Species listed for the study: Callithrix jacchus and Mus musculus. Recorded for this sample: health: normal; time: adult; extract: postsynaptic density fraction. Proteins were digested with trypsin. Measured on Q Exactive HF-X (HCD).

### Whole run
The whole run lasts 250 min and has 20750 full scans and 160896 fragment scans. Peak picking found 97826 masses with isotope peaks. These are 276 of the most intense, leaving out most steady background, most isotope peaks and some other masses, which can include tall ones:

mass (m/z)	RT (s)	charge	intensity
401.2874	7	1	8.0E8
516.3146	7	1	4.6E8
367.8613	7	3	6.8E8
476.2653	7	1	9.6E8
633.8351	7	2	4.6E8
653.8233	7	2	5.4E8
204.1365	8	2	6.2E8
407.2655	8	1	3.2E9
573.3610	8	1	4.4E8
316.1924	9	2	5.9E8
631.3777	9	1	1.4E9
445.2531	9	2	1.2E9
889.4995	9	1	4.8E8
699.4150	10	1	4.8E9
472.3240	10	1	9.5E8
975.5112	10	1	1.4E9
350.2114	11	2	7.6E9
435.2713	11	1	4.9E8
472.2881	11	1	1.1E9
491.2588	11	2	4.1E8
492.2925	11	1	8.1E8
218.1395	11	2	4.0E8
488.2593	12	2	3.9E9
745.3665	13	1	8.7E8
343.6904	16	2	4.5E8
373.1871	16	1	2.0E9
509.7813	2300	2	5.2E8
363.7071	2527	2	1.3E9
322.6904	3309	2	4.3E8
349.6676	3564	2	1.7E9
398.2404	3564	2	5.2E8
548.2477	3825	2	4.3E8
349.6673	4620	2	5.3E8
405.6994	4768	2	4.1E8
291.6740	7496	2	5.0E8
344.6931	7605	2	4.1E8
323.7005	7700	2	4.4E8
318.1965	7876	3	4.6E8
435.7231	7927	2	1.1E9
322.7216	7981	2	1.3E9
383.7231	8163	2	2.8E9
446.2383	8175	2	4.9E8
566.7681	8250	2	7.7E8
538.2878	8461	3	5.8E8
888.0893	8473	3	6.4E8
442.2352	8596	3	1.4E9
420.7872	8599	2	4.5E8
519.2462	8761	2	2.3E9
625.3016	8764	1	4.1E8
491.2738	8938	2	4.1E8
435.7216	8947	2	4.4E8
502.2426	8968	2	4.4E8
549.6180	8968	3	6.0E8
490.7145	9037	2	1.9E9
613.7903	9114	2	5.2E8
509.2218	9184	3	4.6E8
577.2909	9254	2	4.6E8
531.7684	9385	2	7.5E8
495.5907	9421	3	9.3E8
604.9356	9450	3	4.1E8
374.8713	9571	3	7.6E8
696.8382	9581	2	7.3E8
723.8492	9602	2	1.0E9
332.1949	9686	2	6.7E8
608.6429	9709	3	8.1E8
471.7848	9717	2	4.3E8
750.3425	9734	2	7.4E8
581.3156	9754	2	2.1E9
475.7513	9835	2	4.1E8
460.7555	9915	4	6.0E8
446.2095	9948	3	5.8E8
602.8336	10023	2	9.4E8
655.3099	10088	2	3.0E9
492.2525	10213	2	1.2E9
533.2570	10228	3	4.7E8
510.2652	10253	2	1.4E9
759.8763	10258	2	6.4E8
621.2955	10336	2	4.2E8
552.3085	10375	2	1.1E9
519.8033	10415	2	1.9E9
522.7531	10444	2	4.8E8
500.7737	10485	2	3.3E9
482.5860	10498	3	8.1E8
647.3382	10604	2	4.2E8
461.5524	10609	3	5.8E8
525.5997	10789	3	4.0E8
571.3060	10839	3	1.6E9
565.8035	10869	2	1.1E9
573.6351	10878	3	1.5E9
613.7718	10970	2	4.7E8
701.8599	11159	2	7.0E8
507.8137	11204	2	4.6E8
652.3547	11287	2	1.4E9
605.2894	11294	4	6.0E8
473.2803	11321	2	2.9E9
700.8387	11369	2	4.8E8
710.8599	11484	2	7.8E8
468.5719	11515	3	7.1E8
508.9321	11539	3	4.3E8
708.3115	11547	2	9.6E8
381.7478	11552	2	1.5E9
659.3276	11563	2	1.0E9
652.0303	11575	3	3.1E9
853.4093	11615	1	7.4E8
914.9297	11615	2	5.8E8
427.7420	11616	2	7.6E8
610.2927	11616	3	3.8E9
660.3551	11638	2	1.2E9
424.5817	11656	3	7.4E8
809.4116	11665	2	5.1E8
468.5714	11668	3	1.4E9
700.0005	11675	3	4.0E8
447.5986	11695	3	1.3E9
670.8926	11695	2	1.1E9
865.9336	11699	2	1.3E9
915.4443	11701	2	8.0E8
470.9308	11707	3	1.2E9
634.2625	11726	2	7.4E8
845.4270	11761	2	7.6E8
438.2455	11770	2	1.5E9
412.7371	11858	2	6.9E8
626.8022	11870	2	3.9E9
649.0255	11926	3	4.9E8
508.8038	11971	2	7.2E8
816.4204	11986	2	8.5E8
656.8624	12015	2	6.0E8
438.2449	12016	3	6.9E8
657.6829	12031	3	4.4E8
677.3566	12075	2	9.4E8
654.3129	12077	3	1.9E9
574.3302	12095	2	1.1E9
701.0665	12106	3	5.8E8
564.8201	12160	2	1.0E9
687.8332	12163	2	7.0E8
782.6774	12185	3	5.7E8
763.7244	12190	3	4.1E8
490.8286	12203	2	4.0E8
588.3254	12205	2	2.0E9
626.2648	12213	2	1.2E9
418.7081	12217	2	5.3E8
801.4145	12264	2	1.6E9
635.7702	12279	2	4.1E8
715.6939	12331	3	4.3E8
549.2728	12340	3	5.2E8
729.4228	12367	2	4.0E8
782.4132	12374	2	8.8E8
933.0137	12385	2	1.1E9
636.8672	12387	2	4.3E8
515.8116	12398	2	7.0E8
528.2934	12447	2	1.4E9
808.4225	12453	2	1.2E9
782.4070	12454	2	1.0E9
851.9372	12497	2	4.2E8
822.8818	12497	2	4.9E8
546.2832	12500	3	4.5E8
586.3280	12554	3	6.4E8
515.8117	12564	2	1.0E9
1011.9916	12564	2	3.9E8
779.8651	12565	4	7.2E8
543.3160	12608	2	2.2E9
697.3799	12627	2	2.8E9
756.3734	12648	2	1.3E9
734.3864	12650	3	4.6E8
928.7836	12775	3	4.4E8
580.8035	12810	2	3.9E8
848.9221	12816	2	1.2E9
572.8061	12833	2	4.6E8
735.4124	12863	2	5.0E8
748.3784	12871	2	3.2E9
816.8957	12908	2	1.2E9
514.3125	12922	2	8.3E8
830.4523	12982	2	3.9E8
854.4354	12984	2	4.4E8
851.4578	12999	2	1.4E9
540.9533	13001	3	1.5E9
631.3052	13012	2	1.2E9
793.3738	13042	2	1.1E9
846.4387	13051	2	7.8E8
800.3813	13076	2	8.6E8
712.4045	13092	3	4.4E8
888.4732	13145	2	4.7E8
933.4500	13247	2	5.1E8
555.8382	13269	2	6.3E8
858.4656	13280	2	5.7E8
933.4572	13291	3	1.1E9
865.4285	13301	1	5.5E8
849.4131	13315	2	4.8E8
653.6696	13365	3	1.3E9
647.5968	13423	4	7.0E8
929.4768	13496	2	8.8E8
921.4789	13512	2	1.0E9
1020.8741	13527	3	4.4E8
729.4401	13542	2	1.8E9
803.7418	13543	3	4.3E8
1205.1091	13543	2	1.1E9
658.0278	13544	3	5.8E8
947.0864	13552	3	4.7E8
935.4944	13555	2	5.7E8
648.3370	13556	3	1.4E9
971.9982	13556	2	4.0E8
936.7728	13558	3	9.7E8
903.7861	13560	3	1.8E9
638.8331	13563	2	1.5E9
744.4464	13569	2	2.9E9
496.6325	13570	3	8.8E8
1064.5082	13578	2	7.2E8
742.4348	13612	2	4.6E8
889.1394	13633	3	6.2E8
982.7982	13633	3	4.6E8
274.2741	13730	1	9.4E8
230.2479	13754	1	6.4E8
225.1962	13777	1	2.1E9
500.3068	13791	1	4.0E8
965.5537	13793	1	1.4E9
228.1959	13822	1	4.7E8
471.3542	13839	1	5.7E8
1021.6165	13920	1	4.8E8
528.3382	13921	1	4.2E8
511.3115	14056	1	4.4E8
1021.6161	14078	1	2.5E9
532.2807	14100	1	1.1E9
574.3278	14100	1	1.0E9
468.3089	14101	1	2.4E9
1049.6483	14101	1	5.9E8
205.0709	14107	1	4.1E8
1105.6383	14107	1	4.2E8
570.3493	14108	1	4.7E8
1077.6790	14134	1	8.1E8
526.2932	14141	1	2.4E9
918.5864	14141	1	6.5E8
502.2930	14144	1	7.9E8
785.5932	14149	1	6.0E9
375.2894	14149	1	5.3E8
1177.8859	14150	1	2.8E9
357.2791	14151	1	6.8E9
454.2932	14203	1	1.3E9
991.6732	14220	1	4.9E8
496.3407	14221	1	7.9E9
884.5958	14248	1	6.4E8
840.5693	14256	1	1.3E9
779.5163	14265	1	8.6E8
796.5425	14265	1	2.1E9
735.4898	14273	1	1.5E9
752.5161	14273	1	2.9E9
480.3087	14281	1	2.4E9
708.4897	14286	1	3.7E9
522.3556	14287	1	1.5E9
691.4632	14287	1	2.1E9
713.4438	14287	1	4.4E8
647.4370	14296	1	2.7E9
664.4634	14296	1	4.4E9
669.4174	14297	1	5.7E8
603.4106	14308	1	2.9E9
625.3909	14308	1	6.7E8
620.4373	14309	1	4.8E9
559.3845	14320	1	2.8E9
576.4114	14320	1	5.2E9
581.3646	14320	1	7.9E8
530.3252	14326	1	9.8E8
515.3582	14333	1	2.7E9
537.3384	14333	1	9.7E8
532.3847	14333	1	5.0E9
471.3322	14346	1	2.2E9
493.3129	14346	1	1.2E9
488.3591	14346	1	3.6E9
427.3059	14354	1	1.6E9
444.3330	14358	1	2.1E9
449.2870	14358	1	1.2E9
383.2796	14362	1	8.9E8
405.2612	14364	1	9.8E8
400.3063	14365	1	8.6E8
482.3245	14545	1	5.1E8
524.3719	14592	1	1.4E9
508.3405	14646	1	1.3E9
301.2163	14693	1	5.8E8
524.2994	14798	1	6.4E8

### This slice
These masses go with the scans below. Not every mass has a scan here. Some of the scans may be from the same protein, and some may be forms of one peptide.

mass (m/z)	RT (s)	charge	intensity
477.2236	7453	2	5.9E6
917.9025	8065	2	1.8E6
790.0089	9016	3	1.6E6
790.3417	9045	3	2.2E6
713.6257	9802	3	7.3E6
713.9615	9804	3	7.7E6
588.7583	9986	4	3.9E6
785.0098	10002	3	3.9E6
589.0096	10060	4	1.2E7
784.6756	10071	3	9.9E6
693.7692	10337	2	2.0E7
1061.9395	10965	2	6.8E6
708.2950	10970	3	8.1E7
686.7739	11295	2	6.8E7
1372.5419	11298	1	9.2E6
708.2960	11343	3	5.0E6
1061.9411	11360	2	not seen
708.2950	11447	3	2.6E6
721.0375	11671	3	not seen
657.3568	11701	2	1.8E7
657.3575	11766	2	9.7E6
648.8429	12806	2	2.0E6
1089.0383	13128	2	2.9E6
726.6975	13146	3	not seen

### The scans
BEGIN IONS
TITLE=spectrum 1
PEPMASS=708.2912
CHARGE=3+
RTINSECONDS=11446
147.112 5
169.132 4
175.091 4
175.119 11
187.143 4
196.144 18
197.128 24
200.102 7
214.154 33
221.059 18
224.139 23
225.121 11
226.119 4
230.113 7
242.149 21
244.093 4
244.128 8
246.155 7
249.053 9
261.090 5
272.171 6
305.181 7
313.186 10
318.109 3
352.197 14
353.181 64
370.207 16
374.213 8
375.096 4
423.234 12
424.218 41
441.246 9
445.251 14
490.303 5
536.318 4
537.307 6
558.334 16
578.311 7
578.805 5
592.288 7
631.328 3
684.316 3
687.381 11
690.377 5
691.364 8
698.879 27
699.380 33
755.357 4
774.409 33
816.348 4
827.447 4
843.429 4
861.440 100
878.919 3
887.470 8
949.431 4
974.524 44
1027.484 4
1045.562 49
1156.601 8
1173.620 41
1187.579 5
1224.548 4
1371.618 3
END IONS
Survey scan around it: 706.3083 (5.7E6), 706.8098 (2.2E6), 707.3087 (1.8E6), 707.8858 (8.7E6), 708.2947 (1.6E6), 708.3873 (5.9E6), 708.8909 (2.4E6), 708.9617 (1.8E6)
Sequence: SC[Carboxymethyl]SGVMEFSTSGHAYTDTGK, 0.90
From: Non-selective voltage-gated ion channel VDAC3 (VDAC3, A0A8J8XBM0)
Labelled peaks: 147.112 [y1], 221.059 [a2], 249.053 [b2], 305.181 [y3], 375.096 [b4-H2O], 684.316 [y6], 755.357 [y7], 816.348 [y15^2], 949.431 [y9], 1224.548 [y12], 1371.618 [y13]
Likely also present: QLQALSSELAQAR, charge 2, m/z 707.88; its peaks: 175.119 [y1], 242.149 [b2], 246.155 [y2], 370.207 [b3], 374.213 [y3], 441.246 [b4], 445.251 [y4], 558.334 [y5], 687.381 [y6], 774.409 [y7], 861.440 [y8], 974.524 [y9], 1045.562 [y10], 1173.620 [y11]

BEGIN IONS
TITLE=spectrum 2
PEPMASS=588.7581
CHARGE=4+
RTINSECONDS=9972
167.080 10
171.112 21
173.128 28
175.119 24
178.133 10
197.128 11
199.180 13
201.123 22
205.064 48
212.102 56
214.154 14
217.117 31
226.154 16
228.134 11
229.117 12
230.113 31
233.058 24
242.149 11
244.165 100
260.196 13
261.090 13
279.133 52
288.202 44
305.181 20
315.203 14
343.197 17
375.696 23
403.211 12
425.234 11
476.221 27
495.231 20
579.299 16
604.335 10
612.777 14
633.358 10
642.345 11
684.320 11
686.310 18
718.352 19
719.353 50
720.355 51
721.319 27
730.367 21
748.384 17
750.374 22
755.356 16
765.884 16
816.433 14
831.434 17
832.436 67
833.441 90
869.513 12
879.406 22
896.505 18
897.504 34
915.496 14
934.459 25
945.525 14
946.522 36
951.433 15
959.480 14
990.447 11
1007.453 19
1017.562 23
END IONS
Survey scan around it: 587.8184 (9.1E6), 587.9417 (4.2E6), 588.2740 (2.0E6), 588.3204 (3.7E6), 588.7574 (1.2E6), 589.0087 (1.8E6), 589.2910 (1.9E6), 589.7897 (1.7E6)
Against scan 1, the neutral mass is about 229.15 Da heavier. The peaks in common include scan 1's y3, y6 and y7.
Sequence: TKSC[Carboxymethyl]SGVMEFSTSGHAYTDTGK, 0.90
From: Non-selective voltage-gated ion channel VDAC3 (VDAC3, A0A8J8XBM0)
Labelled peaks: 305.181 [y3], 612.777 [y12^2], 684.320 [y6], 686.310 [y13^2], 721.319 [b7], 755.356 [y7]

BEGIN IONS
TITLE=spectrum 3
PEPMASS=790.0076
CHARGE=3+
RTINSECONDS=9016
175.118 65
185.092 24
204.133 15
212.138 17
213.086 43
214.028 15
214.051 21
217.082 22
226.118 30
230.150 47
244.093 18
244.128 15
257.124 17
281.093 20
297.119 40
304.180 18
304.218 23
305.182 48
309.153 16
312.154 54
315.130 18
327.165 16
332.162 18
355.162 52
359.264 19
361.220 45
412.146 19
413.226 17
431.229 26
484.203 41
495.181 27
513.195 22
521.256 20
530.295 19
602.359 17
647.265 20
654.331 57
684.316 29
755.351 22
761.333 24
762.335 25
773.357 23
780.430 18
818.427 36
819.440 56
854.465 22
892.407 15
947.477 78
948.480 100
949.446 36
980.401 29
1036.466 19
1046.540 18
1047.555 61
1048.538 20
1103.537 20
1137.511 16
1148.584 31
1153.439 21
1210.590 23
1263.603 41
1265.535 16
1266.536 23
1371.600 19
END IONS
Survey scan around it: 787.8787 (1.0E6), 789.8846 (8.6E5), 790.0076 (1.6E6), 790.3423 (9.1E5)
Relative to scan 2, this peptide measures about 16.00 Da heavier. Recurring here: that scan's y3, y6 and y7.
Sequence: TKSC[Carboxymethyl]SGVM[Oxidation]EFSTSGHAYTDTGK, 0.99
From: Non-selective voltage-gated ion channel VDAC3 (VDAC3, A0A8J8XBM0)
Labelled peaks: 204.133 [y2], 212.138 [b2-H2O], 230.150 [b2], 305.182 [y3], 521.256 [y5], 684.316 [y6], 755.351 [y7], 892.407 [y8], 949.446 [y9], 1036.466 [y10], 1137.511 [y11], 1371.600 [y13]

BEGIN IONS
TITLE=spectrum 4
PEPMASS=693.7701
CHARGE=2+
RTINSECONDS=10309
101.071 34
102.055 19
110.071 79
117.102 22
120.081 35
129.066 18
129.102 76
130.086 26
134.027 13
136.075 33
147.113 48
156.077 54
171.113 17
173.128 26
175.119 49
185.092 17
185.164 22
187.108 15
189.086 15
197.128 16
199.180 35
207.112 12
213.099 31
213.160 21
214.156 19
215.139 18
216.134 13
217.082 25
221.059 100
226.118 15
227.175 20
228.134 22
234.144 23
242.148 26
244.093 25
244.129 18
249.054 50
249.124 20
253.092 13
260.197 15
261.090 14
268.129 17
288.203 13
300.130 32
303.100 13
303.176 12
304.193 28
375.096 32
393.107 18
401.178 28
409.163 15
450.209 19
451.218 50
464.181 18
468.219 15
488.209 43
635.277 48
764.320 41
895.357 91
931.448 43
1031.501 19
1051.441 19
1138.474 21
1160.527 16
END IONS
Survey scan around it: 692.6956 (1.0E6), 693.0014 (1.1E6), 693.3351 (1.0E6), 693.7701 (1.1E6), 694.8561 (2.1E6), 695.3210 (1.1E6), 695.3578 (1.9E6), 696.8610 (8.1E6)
Against scan 1, this peptide measures about 736.33 Da lighter. Recurring here: scan 1's b2. Shifted by that mass: scan 1's y9 to 213.099 (y2 here), y13 to 635.277 (y6 here).
Sequence: SC[Carboxymethyl]SGVMEFSTSGH, 0.99
From: Non-selective voltage-gated ion channel VDAC3 (VDAC3, A0A8J8XBM0)
Labelled peaks: 102.055 [imm(E)], 110.071 [imm(H)], 120.081 [imm(F)], 156.077 [y1], 213.099 [y2], 221.059 [a2], 226.118 [int(SGV-H2O)], 244.129 [int(SGV)], 249.054 [b2], 300.130 [y3], 375.096 [b4-H2O], 393.107 [b4], 401.178 [y4], 488.209 [y5], 635.277 [y6], 764.320 [y7], 895.357 [y8], 1051.441 [y10], 1138.474 [y11]

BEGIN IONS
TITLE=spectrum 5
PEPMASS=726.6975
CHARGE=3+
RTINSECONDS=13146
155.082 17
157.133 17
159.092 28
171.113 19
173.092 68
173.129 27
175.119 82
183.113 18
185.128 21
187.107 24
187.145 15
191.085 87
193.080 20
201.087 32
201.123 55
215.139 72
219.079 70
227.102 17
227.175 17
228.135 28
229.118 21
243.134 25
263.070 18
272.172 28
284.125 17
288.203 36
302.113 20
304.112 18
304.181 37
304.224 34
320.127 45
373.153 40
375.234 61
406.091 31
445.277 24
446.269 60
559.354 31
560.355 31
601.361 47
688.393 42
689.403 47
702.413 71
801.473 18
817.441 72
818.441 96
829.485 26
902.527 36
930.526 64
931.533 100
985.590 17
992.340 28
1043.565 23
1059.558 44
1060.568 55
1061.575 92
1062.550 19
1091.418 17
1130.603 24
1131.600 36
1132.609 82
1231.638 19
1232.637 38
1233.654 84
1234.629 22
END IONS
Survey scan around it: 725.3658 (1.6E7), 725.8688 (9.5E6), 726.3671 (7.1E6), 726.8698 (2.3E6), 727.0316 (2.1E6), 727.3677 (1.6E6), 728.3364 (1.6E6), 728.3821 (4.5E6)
Sequence: C[Carboxymethyl]EDVETAEGVALTVTGVAQVK with an M+1 precursor, 0.90
From: Flotillin (FLOT2, A0A8I3WDW1)
Labelled peaks: 263.070 [a2], 406.091 [b3], 445.277 [y4], 601.361 [y6], 702.413 [y7], 801.473 [y8], 902.527 [y9], 992.340 [b9], 1091.418 [b10]

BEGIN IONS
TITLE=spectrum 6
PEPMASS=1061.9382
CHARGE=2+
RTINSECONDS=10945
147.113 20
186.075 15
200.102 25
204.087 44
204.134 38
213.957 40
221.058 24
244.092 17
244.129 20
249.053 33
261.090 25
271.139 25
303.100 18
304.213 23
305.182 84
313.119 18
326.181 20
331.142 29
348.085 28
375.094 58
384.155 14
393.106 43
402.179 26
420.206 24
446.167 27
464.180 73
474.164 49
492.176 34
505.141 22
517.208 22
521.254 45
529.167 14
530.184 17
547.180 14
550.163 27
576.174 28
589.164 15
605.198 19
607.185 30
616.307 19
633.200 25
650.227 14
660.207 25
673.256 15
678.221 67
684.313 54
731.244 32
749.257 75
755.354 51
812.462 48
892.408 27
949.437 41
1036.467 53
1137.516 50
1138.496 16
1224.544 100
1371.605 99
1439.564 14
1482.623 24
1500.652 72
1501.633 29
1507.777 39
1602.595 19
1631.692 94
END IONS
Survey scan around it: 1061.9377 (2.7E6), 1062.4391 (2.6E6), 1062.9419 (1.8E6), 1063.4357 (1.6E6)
Same neutral mass as scan 1, in a different charge state, but 8 min earlier. Shared peaks include scan 1's b2, y1, y3, y6, y7, y9, y12 and y13.
Sequence: SC[Carboxymethyl]SGVMEFSTSGHAYTDTGK, 0.99
From: Non-selective voltage-gated ion channel VDAC3 (VDAC3, A0A8J8XBM0)
Labelled peaks: 147.113 [y1], 204.134 [y2], 221.058 [a2], 244.129 [int(SGV)], 249.053 [b2], 261.090 [int(ME)], 305.182 [y3], 375.094 [b4-H2O], 393.106 [b4], 420.206 [y4], 464.180 [a5], 474.164 [b5-H2O], 492.176 [b5], 521.254 [y5], 605.198 [b6-H2O], 684.313 [y6], 755.354 [y7], 892.408 [y8], 949.437 [y9], 1036.467 [y10], 1137.516 [y11], 1224.544 [y12], 1371.605 [y13], 1439.564 [b14], 1482.623 [y14-H2O], 1500.652 [y14], 1602.595 [b15], 1631.692 [y15]

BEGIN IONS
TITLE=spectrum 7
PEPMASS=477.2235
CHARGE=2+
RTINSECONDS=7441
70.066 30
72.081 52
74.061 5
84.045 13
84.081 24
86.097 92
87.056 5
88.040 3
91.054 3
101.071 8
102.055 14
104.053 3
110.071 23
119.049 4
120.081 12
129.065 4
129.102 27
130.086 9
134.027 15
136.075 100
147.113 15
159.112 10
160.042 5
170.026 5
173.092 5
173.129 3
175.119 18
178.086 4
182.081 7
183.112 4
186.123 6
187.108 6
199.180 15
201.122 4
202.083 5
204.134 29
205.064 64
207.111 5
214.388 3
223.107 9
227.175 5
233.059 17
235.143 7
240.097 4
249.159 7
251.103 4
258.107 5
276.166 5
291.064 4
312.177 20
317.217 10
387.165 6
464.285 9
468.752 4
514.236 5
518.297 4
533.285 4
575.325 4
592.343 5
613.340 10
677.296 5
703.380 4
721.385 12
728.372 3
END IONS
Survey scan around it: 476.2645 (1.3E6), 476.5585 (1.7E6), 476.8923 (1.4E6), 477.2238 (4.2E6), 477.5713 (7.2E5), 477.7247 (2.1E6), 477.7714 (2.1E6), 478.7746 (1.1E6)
Sequence: AC[Carboxymethyl]EQFLGK, 0.99
From: Flotillin (FLOT2, A0A8I3WDW1)
Labelled peaks: 84.045 [imm(E-H2O)], 84.081 [imm(K-NH3)], 86.097 [imm(L/I)], 101.071 [imm(Q)], 102.055 [imm(E)], 120.081 [imm(F)], 129.102 [y1-H2O], 130.086 [y1-NH3], 147.113 [y1], 186.123 [y2-H2O], 187.108 [y2-NH3], 204.134 [y2], 205.064 [a2], 233.059 [b2], 317.217 [y3], 464.285 [y4], 592.343 [y5], 703.380 [y6-H2O], 721.385 [y6]

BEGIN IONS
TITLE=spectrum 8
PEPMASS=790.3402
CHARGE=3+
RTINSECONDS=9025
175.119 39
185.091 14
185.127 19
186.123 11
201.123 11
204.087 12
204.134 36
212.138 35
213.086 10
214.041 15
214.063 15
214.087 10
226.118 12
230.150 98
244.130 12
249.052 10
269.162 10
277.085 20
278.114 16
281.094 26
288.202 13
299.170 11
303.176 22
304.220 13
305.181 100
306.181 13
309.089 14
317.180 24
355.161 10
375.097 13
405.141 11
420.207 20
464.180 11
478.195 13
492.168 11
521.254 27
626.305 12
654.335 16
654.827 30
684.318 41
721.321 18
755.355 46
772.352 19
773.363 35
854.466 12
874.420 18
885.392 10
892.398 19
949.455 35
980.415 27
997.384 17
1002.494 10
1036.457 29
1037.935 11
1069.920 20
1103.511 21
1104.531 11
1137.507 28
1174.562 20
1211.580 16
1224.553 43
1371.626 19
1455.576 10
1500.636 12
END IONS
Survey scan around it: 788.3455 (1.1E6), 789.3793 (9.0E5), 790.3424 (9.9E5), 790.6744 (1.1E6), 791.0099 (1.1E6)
Sequence: TKSC[Carboxymethyl]SGVM[Oxidation]EFSTSGHAYTDTGK with an M+1 precursor, 0.99
From: Non-selective voltage-gated ion channel VDAC3 (VDAC3, A0A8J8XBM0)
Labelled peaks: 186.123 [y2-H2O], 204.134 [y2], 212.138 [b2-H2O], 226.118 [int(SGV-H2O)], 230.150 [b2], 244.130 [int(SGV)], 249.052 [int(SC[Carboxymethyl])], 277.085 [int(M[Oxidation]E)], 299.170 [b3-H2O], 305.181 [y3], 317.180 [b3], 405.141 [int(C[Carboxymethyl]SGV)], 420.207 [y4], 464.180 [int(KSC[Carboxymethyl]S)], 478.195 [b4], 521.254 [y5], 684.318 [y6], 721.321 [b7], 755.355 [y7], 874.420 [y8-H2O], 892.398 [y8], 949.455 [y9], 997.384 [b9], 1036.457 [y10], 1037.935 [y20-CH4SO^2], 1069.920 [y20^2], 1137.507 [y11], 1224.553 [y12], 1371.626 [y13], 1500.636 [y14]

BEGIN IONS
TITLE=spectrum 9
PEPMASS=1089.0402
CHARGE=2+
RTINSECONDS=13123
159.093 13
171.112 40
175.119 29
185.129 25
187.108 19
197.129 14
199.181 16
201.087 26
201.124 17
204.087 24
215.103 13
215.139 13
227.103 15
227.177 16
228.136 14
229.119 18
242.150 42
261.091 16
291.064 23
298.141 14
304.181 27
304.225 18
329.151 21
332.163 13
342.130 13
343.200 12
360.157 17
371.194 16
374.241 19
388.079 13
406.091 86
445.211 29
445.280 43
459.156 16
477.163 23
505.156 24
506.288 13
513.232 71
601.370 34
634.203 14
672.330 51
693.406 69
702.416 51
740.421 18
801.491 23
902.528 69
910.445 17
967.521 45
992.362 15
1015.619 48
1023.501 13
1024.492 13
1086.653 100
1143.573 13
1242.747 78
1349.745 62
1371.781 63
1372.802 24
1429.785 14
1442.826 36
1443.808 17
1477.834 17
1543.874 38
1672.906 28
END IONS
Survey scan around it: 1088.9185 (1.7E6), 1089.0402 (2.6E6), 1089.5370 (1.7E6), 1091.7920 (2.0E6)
Sequence: C[Carboxymethyl]EDVETAEGVALTVTGVAQVK, 0.99
From: Flotillin (FLOT2, A0A8I3WDW1)
Labelled peaks: 171.112 [int(VA)], 185.129 [int(AL)], 187.108 [int(DV-CO)], 197.129 [int(LT-H2O)], 201.087 [int(AE)], 201.124 [int(TV)], 215.103 [int(DV)], 215.139 [int(LT)], 228.136 [int(QV)], 229.119 [int(VE)], 291.064 [b2], 374.241 [y3], 388.079 [b3-H2O], 406.091 [b3], 445.280 [y4], 477.163 [a4], 505.156 [b4], 601.370 [y6], 634.203 [b5], 702.416 [y7], 801.491 [y8], 902.528 [y9], 992.362 [b9], 1015.619 [y10], 1086.653 [y11], 1242.747 [y13], 1371.781 [y14], 1442.826 [y15], 1543.874 [y16], 1672.906 [y17]

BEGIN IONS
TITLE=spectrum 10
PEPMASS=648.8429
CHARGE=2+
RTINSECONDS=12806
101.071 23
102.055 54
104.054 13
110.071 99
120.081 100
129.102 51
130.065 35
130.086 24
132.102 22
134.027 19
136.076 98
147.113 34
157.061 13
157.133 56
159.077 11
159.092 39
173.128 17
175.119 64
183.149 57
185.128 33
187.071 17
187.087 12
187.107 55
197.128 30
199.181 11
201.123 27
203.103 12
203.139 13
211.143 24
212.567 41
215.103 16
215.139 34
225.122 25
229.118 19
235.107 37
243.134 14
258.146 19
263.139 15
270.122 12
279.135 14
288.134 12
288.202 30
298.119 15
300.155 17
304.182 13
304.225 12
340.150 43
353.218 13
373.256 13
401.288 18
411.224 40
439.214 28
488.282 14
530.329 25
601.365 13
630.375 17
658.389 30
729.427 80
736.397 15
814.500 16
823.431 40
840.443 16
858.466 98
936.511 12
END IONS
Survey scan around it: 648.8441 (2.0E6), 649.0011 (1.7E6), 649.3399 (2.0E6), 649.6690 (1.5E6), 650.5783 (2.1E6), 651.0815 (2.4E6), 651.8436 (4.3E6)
Sequence: [Gln->pyro-Glu]-QIDVEAQEILR, 0.99
From: Flotillin (FLOT2, A0A8I3WDW1)
Labelled peaks: 101.071 [imm(Q)], 102.055 [imm(E)], 175.119 [y1], 197.128 [a2], 225.122 [b2], 288.202 [y2], 300.155 [int(VEA)], 340.150 [b3], 401.288 [y3], 411.224 [a4], 439.214 [b4], 530.329 [y4], 658.389 [y5], 729.427 [y6], 840.443 [y7-H2O], 858.466 [y7]

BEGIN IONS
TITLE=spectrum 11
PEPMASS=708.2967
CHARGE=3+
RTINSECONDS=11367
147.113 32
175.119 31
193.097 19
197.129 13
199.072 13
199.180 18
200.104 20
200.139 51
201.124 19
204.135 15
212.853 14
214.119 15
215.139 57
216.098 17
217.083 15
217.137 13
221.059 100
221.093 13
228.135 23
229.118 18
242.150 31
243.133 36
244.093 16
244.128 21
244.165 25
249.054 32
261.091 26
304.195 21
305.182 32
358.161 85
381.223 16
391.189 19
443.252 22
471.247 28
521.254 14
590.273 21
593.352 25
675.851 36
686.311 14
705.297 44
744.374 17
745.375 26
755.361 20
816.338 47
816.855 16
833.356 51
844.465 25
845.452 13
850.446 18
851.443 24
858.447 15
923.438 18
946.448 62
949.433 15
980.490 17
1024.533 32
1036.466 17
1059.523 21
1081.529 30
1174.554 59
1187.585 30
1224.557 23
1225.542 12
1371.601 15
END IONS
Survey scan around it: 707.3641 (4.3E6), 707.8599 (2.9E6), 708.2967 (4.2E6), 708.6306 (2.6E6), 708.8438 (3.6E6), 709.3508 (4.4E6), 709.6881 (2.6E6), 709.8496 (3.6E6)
Same neutral mass as scan 6, at another charge, but 7 min later. Shared peaks include that scan's y2, y3, y5, y7, y9, y10, y12 and y13.
Sequence: SC[Carboxymethyl]SGVMEFSTSGHAYTDTGK, 0.99
From: Non-selective voltage-gated ion channel VDAC3 (VDAC3, A0A8J8XBM0)
Labelled peaks: 147.113 [y1], 204.135 [y2], 221.059 [a2], 244.128 [int(SGV)], 249.054 [b2], 305.182 [y3], 521.254 [y5], 686.311 [y13^2], 755.361 [y7], 816.338 [y15^2], 949.433 [y9], 1036.466 [y10], 1224.557 [y12], 1371.601 [y13]
Likely also present: LEDLLQDAQDEK, charge 2, m/z 708.85; its peaks: 243.133 [b2], 358.161 [b3], 471.247 [b4], 590.273 [y5], 946.448 [y8], 1059.523 [y9], 1174.554 [y10]

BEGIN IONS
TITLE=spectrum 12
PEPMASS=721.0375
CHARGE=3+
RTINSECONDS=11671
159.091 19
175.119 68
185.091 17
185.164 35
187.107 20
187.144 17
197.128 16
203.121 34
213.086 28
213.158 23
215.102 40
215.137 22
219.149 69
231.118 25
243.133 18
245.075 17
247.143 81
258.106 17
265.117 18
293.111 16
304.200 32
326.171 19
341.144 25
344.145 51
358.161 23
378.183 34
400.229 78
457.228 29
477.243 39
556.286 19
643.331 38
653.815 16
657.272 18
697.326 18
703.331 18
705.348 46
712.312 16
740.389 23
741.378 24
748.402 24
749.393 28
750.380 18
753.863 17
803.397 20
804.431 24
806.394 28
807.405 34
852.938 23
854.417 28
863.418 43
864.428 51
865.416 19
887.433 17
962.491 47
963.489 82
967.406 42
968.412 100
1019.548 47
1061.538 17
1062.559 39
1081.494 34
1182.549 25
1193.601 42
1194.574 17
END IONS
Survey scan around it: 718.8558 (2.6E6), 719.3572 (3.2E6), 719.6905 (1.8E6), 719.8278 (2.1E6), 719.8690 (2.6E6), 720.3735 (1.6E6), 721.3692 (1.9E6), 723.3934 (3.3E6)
Sequence: VDEIVVLSGDN[Deamidated]SKVTSEVNR, 0.95
From: Flotillin (FLOT2, A0A8I3WDW1)
Labelled peaks: 175.119 [y1], 187.107 [a2], 215.102 [b2], 344.145 [b3], 358.161 [int(DEI)], 457.228 [b4], 653.815 [y12^2], 697.326 [y13^2], 705.348 [y6], 753.863 [y14^2], 803.397 [y15^2], 804.431 [y7], 852.938 [y16^2], 887.433 [b17^2], 1019.548 [y9]

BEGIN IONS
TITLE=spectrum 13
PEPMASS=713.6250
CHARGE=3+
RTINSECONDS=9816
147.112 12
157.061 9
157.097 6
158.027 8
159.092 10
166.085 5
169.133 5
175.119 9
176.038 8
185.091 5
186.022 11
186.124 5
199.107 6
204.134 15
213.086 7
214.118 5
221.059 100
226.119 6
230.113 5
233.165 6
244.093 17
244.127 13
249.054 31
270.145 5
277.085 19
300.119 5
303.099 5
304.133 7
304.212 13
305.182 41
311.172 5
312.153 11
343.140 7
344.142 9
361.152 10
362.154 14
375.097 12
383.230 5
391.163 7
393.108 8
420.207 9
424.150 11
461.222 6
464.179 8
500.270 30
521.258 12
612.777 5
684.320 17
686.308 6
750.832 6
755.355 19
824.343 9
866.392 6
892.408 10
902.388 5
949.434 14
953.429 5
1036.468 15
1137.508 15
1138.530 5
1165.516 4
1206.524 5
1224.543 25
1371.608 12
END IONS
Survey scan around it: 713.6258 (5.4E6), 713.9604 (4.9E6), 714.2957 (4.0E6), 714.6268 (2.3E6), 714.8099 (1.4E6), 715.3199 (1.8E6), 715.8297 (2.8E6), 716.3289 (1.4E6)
Compared with scan 11, the neutral mass is about 15.98 Da heavier. Recurring here: that scan's y3, y5, y7, y9, y10, y12, y13 and y13^2. Moved by the same mass, divided by the ion's charge: scan 11's y15^2 to 824.343.
Sequence: SC[Carboxymethyl]SGVM[Oxidation]EFSTSGHAYTDTGK, 0.99
From: Non-selective voltage-gated ion channel VDAC3 (VDAC3, A0A8J8XBM0)
Labelled peaks: 147.112 [y1], 157.097 [int(GV)], 186.124 [y2-H2O], 204.134 [y2], 221.059 [a2], 226.119 [int(SGV-H2O)], 244.127 [int(SGV)], 249.054 [b2], 277.085 [int(M[Oxidation]E)], 304.133 [int(GVM[Oxidation])], 305.182 [y3], 375.097 [b4-H2O], 391.163 [int(SGVM[Oxidation])], 393.108 [b4], 420.207 [y4], 424.150 [int(M[Oxidation]EF)], 521.258 [y5], 612.777 [y12^2], 684.320 [y6], 686.308 [y13^2], 750.832 [y14^2], 755.355 [y7], 824.343 [y15^2], 892.408 [y8], 902.388 [y17^2], 949.434 [y9], 1036.468 [y10], 1137.508 [y11], 1206.524 [y12-H2O], 1224.543 [y12], 1371.608 [y13]

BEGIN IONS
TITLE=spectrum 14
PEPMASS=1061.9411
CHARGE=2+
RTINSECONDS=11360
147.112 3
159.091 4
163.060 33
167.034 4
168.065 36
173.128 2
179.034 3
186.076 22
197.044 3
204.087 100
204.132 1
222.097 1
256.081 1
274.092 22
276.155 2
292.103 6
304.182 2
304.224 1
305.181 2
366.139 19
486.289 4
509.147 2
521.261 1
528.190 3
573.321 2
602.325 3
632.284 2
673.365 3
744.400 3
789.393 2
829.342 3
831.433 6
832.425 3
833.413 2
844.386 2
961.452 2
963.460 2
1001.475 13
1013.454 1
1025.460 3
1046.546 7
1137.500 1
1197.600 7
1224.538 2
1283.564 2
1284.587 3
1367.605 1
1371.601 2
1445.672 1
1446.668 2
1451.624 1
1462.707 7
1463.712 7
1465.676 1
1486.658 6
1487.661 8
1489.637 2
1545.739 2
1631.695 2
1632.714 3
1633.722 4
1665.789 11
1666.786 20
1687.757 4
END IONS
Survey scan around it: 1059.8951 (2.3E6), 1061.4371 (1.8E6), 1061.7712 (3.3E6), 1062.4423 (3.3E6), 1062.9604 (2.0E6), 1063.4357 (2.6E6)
Same neutral mass as scan 11, in a different charge state and at about the same time. Shared peaks include that scan's y1, y2, y3, y5, y12 and y13.
Sequence: SC[Carboxymethyl]SGVMEFSTSGHAYTDTGK, 0.90
From: Non-selective voltage-gated ion channel VDAC3 (VDAC3, A0A8J8XBM0)
Labelled peaks: 147.112 [y1], 204.132 [y2], 305.181 [y3], 521.261 [y5], 1137.500 [y11], 1224.538 [y12], 1371.601 [y13], 1631.695 [y15]

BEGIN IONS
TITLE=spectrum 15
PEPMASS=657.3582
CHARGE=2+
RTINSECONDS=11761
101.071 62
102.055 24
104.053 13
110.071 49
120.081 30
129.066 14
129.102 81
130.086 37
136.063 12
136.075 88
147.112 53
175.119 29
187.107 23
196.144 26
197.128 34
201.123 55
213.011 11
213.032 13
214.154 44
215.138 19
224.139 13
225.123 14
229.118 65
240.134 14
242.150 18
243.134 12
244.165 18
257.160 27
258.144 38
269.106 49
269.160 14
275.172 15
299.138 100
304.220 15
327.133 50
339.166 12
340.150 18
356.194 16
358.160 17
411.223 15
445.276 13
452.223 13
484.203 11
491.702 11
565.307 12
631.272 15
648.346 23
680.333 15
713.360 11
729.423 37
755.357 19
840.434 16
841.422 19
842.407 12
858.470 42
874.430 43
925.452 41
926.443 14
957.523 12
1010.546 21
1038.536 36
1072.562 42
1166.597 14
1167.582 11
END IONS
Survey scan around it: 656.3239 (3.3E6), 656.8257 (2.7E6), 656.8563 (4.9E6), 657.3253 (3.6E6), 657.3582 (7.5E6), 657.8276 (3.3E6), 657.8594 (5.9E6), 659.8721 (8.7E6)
Against scan 10, this peptide measures about 17.03 Da heavier. Shared peaks include that scan's y1, y6 and y7. Moved by the same mass: that scan's b2 to 242.150.
Sequence: QIDVEAQEILR, 0.99
From: Flotillin (FLOT2, A0A8I3WDW1)
Labelled peaks: 101.071 [a1], 102.055 [imm(E)], 175.119 [y1], 214.154 [a2], 224.139 [b2-H2O], 225.123 [b2-NH3], 242.150 [b2], 339.166 [b3-H2O], 340.150 [b3-NH3], 648.346 [p-H2O^2], 729.423 [y6], 858.470 [y7], 1072.562 [y9]

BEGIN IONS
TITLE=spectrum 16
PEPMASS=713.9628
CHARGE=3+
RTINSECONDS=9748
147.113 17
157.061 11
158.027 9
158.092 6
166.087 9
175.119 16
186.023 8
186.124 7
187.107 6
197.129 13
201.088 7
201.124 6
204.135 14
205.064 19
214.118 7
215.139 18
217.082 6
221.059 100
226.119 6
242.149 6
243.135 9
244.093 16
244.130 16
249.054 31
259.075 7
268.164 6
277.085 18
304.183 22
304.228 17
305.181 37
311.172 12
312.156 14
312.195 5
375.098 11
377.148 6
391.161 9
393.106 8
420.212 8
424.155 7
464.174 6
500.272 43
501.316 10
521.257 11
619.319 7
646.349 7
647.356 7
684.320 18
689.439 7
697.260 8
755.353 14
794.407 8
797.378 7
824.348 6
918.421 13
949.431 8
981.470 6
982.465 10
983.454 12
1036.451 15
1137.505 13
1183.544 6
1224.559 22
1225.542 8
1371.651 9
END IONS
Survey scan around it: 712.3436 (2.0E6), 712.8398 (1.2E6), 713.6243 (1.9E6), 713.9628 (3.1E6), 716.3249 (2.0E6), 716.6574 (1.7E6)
Sequence: SC[Carboxymethyl]SGVM[Oxidation]EFSTSGHAYTDTGK with an M+1 precursor, 0.99
From: Non-selective voltage-gated ion channel VDAC3 (VDAC3, A0A8J8XBM0)
Labelled peaks: 147.113 [y1], 186.124 [y2-H2O], 187.107 [y2-NH3], 204.135 [y2], 217.082 [int(TD)], 221.059 [a2], 226.119 [int(SGV-H2O)], 244.130 [int(SGV)], 249.054 [b2], 259.075 [int(M[Oxidation]E-H2O)], 277.085 [int(M[Oxidation]E)], 305.181 [y3], 375.098 [b4-H2O], 391.161 [int(SGVM[Oxidation])], 393.106 [b4], 420.212 [y4], 424.155 [int(M[Oxidation]EF)], 521.257 [y5], 684.320 [y6], 755.353 [y7], 824.348 [y15^2], 949.431 [y9], 1036.451 [y10], 1137.505 [y11], 1224.559 [y12]

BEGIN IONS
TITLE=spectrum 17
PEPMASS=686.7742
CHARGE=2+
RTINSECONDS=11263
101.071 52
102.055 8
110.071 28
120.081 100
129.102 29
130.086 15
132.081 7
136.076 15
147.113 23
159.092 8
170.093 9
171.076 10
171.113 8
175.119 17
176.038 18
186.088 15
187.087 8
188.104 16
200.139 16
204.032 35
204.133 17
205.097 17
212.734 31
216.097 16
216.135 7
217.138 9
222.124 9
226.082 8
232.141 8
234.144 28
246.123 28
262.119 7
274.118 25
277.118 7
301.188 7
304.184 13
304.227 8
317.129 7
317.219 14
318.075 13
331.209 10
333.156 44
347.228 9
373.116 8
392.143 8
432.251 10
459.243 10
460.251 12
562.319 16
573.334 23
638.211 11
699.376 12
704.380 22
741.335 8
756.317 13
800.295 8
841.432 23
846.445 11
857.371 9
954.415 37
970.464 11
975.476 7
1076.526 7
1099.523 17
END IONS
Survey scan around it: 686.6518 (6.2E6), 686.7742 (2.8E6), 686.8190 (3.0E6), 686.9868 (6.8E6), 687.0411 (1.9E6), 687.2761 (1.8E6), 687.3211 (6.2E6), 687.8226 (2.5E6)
Sequence: [Acetyl]-C[Carboxymethyl]NTPTYC[Carboxymethyl]DLGK, 0.99
From: Non-selective voltage-gated ion channel VDAC3 (VDAC3, A0A8J8XBM0)
Labelled peaks: 129.102 [y1-H2O], 130.086 [y1-NH3], 136.076 [imm(Y)], 147.113 [y1], 176.038 [a1], 204.032 [b1], 204.133 [y2], 317.219 [y3], 318.075 [b2], 432.251 [y4], 638.211 [int(PTYC[Carboxymethyl]D)], 756.317 [y6], 857.371 [y7], 954.415 [y8]
Likely also present: FGQMLGSNM[Oxidation]TEFHSQISK, charge 3, m/z 686.65; its peaks: 205.097 [b2], 234.144 [y2], 333.156 [b3], 347.228 [y3], 562.319 [y5], 699.376 [y6], 846.445 [y7]

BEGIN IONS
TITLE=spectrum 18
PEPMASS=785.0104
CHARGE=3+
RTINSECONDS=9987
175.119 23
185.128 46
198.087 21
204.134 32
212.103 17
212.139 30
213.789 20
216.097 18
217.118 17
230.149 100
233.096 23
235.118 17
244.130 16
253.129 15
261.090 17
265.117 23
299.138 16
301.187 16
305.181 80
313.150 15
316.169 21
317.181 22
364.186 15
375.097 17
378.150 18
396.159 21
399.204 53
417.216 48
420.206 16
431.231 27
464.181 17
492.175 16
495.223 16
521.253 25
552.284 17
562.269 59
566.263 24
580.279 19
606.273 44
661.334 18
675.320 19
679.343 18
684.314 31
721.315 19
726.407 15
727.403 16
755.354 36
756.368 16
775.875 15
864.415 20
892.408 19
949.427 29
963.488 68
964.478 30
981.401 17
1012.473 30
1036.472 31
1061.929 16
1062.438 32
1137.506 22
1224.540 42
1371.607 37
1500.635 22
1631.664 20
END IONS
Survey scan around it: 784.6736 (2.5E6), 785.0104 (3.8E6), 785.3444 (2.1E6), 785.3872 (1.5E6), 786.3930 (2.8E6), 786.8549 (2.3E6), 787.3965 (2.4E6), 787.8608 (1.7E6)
Sequence: TKSC[Carboxymethyl]SGVMEFSTSGHAYTDTGK with an M+1 precursor, 0.99
From: Non-selective voltage-gated ion channel VDAC3 (VDAC3, A0A8J8XBM0)
Labelled peaks: 204.134 [y2], 212.139 [b2-H2O], 230.149 [b2], 305.181 [y3], 317.181 [b3], 420.206 [y4], 464.181 [int(KSC[Carboxymethyl]S)], 521.253 [y5], 684.314 [y6], 721.315 [b7], 755.354 [y7], 892.408 [y8], 949.427 [y9], 981.401 [b9], 1036.472 [y10], 1061.929 [y20^2], 1062.438 [y20^2 iso1], 1137.506 [y11], 1224.540 [y12], 1371.607 [y13], 1500.635 [y14], 1631.664 [y15]

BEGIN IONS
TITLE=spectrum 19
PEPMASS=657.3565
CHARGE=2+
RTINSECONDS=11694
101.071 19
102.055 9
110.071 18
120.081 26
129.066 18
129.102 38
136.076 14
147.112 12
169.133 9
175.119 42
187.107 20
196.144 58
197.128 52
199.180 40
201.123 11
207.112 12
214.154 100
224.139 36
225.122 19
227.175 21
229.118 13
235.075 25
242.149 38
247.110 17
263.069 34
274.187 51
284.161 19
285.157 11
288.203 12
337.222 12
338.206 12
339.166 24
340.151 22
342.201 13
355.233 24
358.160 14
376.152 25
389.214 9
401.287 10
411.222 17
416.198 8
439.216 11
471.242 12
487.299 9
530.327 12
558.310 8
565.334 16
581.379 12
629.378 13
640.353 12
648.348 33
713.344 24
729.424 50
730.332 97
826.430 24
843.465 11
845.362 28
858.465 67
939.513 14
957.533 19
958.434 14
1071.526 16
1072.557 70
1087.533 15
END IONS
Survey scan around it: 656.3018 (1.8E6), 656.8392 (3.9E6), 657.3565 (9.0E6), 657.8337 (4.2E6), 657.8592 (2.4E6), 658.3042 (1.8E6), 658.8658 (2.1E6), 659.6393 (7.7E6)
Same precursor as scan 15. The peaks in common include scan 15's b2, y1, y6, y7 and y9.
Sequence: QIDVEAQEILR, 0.99
From: Flotillin (FLOT2, A0A8I3WDW1)
Labelled peaks: 101.071 [a1], 102.055 [imm(E)], 175.119 [y1], 214.154 [a2], 224.139 [b2-H2O], 225.122 [b2-NH3], 242.149 [b2], 288.203 [y2], 339.166 [b3-H2O], 340.151 [b3-NH3], 401.287 [y3], 439.216 [b4-NH3], 530.327 [y4], 648.348 [p-H2O^2], 729.424 [y6], 858.465 [y7], 957.533 [y8], 1072.557 [y9]
Likely also present: TC[Carboxymethyl]LLISYTTNK, charge 2, m/z 657.83; its peaks: 147.112 [y1], 263.069 [b2], 376.152 [b3], 713.344 [y6], 826.430 [y7], 939.513 [y8]

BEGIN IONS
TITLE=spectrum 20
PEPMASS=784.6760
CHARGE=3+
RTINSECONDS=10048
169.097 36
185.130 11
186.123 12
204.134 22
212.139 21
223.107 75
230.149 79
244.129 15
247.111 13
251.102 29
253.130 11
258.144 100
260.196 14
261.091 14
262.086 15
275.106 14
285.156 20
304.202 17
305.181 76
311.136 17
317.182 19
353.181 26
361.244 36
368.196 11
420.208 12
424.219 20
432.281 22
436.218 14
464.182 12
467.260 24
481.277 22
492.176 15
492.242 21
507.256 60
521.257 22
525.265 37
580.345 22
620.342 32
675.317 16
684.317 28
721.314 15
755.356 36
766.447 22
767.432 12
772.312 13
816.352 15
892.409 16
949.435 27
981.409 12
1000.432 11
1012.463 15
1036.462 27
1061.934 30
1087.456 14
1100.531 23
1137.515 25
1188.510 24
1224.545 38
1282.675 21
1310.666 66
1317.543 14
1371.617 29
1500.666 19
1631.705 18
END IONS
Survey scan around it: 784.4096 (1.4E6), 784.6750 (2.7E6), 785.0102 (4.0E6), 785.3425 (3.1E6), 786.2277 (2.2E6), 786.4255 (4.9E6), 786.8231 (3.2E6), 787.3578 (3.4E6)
The same neutral mass as scan 2, at another charge. The peaks in common include scan 2's b7, y3, y6 and y7.
Sequence: TKSC[Carboxymethyl]SGVMEFSTSGHAYTDTGK, 0.99
From: Non-selective voltage-gated ion channel VDAC3 (VDAC3, A0A8J8XBM0)
Labelled peaks: 186.123 [y2-H2O], 204.134 [y2], 212.139 [b2-H2O], 230.149 [b2], 244.129 [int(SGV)], 305.181 [y3], 317.182 [b3], 420.208 [y4], 464.182 [int(KSC[Carboxymethyl]S)], 521.257 [y5], 684.317 [y6], 721.314 [b7], 755.356 [y7], 816.352 [y15^2], 892.409 [y8], 949.435 [y9], 981.409 [b9], 1036.462 [y10], 1061.934 [y20^2], 1137.515 [y11], 1224.545 [y12], 1371.617 [y13], 1500.666 [y14], 1631.705 [y15]

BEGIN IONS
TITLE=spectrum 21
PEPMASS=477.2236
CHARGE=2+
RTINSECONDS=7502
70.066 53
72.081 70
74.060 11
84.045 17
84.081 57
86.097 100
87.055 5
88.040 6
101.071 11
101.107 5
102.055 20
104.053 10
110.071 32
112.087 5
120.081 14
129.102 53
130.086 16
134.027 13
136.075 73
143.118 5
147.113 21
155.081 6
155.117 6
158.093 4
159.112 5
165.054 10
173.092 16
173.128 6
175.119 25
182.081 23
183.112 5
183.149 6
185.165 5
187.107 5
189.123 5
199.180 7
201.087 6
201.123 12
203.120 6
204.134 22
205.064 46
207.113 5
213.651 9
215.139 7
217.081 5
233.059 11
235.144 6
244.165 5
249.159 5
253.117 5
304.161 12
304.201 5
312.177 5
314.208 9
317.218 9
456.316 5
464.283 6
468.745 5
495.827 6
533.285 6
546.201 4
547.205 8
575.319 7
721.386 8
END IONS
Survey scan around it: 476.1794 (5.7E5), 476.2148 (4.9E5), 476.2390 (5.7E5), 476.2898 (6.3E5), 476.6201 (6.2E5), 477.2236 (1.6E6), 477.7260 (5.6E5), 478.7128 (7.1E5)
Same precursor as scan 7. Recurring here: scan 7's b2, y1, y2, y3, y4 and y6.
Sequence: AC[Carboxymethyl]EQFLGK, 0.75
From: Flotillin (FLOT2, A0A8I3WDW1), if the peptide is right
Labelled peaks: 84.045 [imm(E-H2O)], 84.081 [imm(K-NH3)], 86.097 [imm(L/I)], 101.071 [imm(Q)], 101.107 [imm(K)], 102.055 [imm(E)], 120.081 [imm(F)], 129.102 [y1-H2O], 130.086 [y1-NH3], 147.113 [y1], 187.107 [y2-NH3], 204.134 [y2], 205.064 [a2], 233.059 [b2], 317.218 [y3], 464.283 [y4], 575.319 [y5-NH3], 721.386 [y6]

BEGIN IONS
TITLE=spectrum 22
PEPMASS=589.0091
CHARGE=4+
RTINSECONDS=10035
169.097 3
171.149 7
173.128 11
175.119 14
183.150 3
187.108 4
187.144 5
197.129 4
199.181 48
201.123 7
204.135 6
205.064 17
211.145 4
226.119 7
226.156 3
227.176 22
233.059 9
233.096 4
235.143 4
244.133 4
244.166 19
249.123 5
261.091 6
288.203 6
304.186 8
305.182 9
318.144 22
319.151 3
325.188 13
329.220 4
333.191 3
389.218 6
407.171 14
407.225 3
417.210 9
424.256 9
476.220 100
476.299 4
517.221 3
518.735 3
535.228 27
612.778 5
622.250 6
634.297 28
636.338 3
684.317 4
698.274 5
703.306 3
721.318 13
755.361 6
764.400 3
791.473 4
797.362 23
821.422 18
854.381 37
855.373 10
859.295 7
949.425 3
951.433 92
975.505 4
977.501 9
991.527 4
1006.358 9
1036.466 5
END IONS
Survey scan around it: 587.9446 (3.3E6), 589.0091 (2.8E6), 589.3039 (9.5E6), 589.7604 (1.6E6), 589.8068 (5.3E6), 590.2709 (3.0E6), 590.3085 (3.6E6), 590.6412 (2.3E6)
Sequence: TKSC[Carboxymethyl]SGVMEFSTSGHAYTDTGK with an M+1 precursor, 0.90
From: Non-selective voltage-gated ion channel VDAC3 (VDAC3, A0A8J8XBM0)
Labelled peaks: 187.108 [y2-NH3], 204.135 [y2], 305.182 [y3], 518.735 [y10^2], 612.778 [y12^2], 622.250 [b6], 684.317 [y6], 703.306 [b7-H2O], 721.318 [b7], 755.361 [y7], 949.425 [y9], 1036.466 [y10]

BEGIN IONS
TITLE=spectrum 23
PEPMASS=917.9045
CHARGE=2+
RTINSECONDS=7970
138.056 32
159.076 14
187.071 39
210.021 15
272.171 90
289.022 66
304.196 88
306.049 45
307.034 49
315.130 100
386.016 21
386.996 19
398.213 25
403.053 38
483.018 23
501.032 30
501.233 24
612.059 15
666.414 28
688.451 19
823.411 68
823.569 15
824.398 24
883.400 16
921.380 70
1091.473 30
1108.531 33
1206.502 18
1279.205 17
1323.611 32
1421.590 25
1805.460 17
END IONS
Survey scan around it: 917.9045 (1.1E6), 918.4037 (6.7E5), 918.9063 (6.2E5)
Sequence: ADRWVNVTC[Carboxymethyl]DEESPR, 0.30
From: Kelch-like protein 10 (A0A2R8PCU2), if the peptide is right
Labelled peaks: 159.076 [a2], 187.071 [b2], 272.171 [y2], 823.411 [b7-H2O], 824.398 [b7-NH3]

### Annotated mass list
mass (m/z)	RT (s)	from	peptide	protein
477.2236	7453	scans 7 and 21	AC[Carboxymethyl]EQFLGK	FLOT2
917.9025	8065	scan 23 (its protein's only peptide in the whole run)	ADRWVNVTC[Carboxymethyl]DEESPR (only a guess)	Kelch-like protein 10 (A0A2R8PCU2), if the peptide is right (rests on one peptide)
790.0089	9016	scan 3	TKSC[Carboxymethyl]SGVM[Oxidation]EFSTSGHAYTDTGK	VDAC3
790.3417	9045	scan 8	TKSC[Carboxymethyl]SGVM[Oxidation]EFSTSGHAYTDTGK with an M+1 precursor	VDAC3
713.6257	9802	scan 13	SC[Carboxymethyl]SGVM[Oxidation]EFSTSGHAYTDTGK	VDAC3
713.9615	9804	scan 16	SC[Carboxymethyl]SGVM[Oxidation]EFSTSGHAYTDTGK with an M+1 precursor	VDAC3
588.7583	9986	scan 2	TKSC[Carboxymethyl]SGVMEFSTSGHAYTDTGK	VDAC3
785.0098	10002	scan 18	TKSC[Carboxymethyl]SGVMEFSTSGHAYTDTGK with an M+1 precursor	VDAC3
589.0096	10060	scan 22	TKSC[Carboxymethyl]SGVMEFSTSGHAYTDTGK with an M+1 precursor	VDAC3
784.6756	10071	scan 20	TKSC[Carboxymethyl]SGVMEFSTSGHAYTDTGK	VDAC3
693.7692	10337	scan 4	SC[Carboxymethyl]SGVMEFSTSGH	VDAC3
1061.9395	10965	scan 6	SC[Carboxymethyl]SGVMEFSTSGHAYTDTGK	VDAC3
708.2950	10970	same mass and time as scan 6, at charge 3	SC[Carboxymethyl]SGVMEFSTSGHAYTDTGK	VDAC3
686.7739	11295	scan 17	[Acetyl]-C[Carboxymethyl]NTPTYC[Carboxymethyl]DLGK	VDAC3
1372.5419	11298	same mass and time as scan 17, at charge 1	[Acetyl]-C[Carboxymethyl]NTPTYC[Carboxymethyl]DLGK	VDAC3
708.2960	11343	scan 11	SC[Carboxymethyl]SGVMEFSTSGHAYTDTGK	VDAC3
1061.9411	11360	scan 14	SC[Carboxymethyl]SGVMEFSTSGHAYTDTGK	VDAC3
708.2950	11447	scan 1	SC[Carboxymethyl]SGVMEFSTSGHAYTDTGK	VDAC3
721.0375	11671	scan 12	VDEIVVLSGDN[Deamidated]SKVTSEVNR	FLOT2
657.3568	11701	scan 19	QIDVEAQEILR	FLOT2
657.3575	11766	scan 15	QIDVEAQEILR	FLOT2
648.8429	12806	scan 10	[Gln->pyro-Glu]-QIDVEAQEILR	FLOT2
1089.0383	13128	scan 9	C[Carboxymethyl]EDVETAEGVALTVTGVAQVK	FLOT2
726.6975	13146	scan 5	C[Carboxymethyl]EDVETAEGVALTVTGVAQVK with an M+1 precursor	FLOT2

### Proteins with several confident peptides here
- Scans 1, 2, 3, 4, 6, 8, 11, 13, 14, 16, 17, 18, 20 and 22: 4 peptides of Non-selective voltage-gated ion channel VDAC3 (VDAC3, A0A8J8XBM0). These scans cover residues 2-12 and 33-54 of its 284 residues.
- Scans 5, 7, 9, 10, 12, 15 and 19: 4 peptides of Flotillin (FLOT2, A0A8I3WDW1). These scans cover residues 154-174, 185-192, 365-375 and 476-495 of its 553 residues. Scan 21 may belong here too.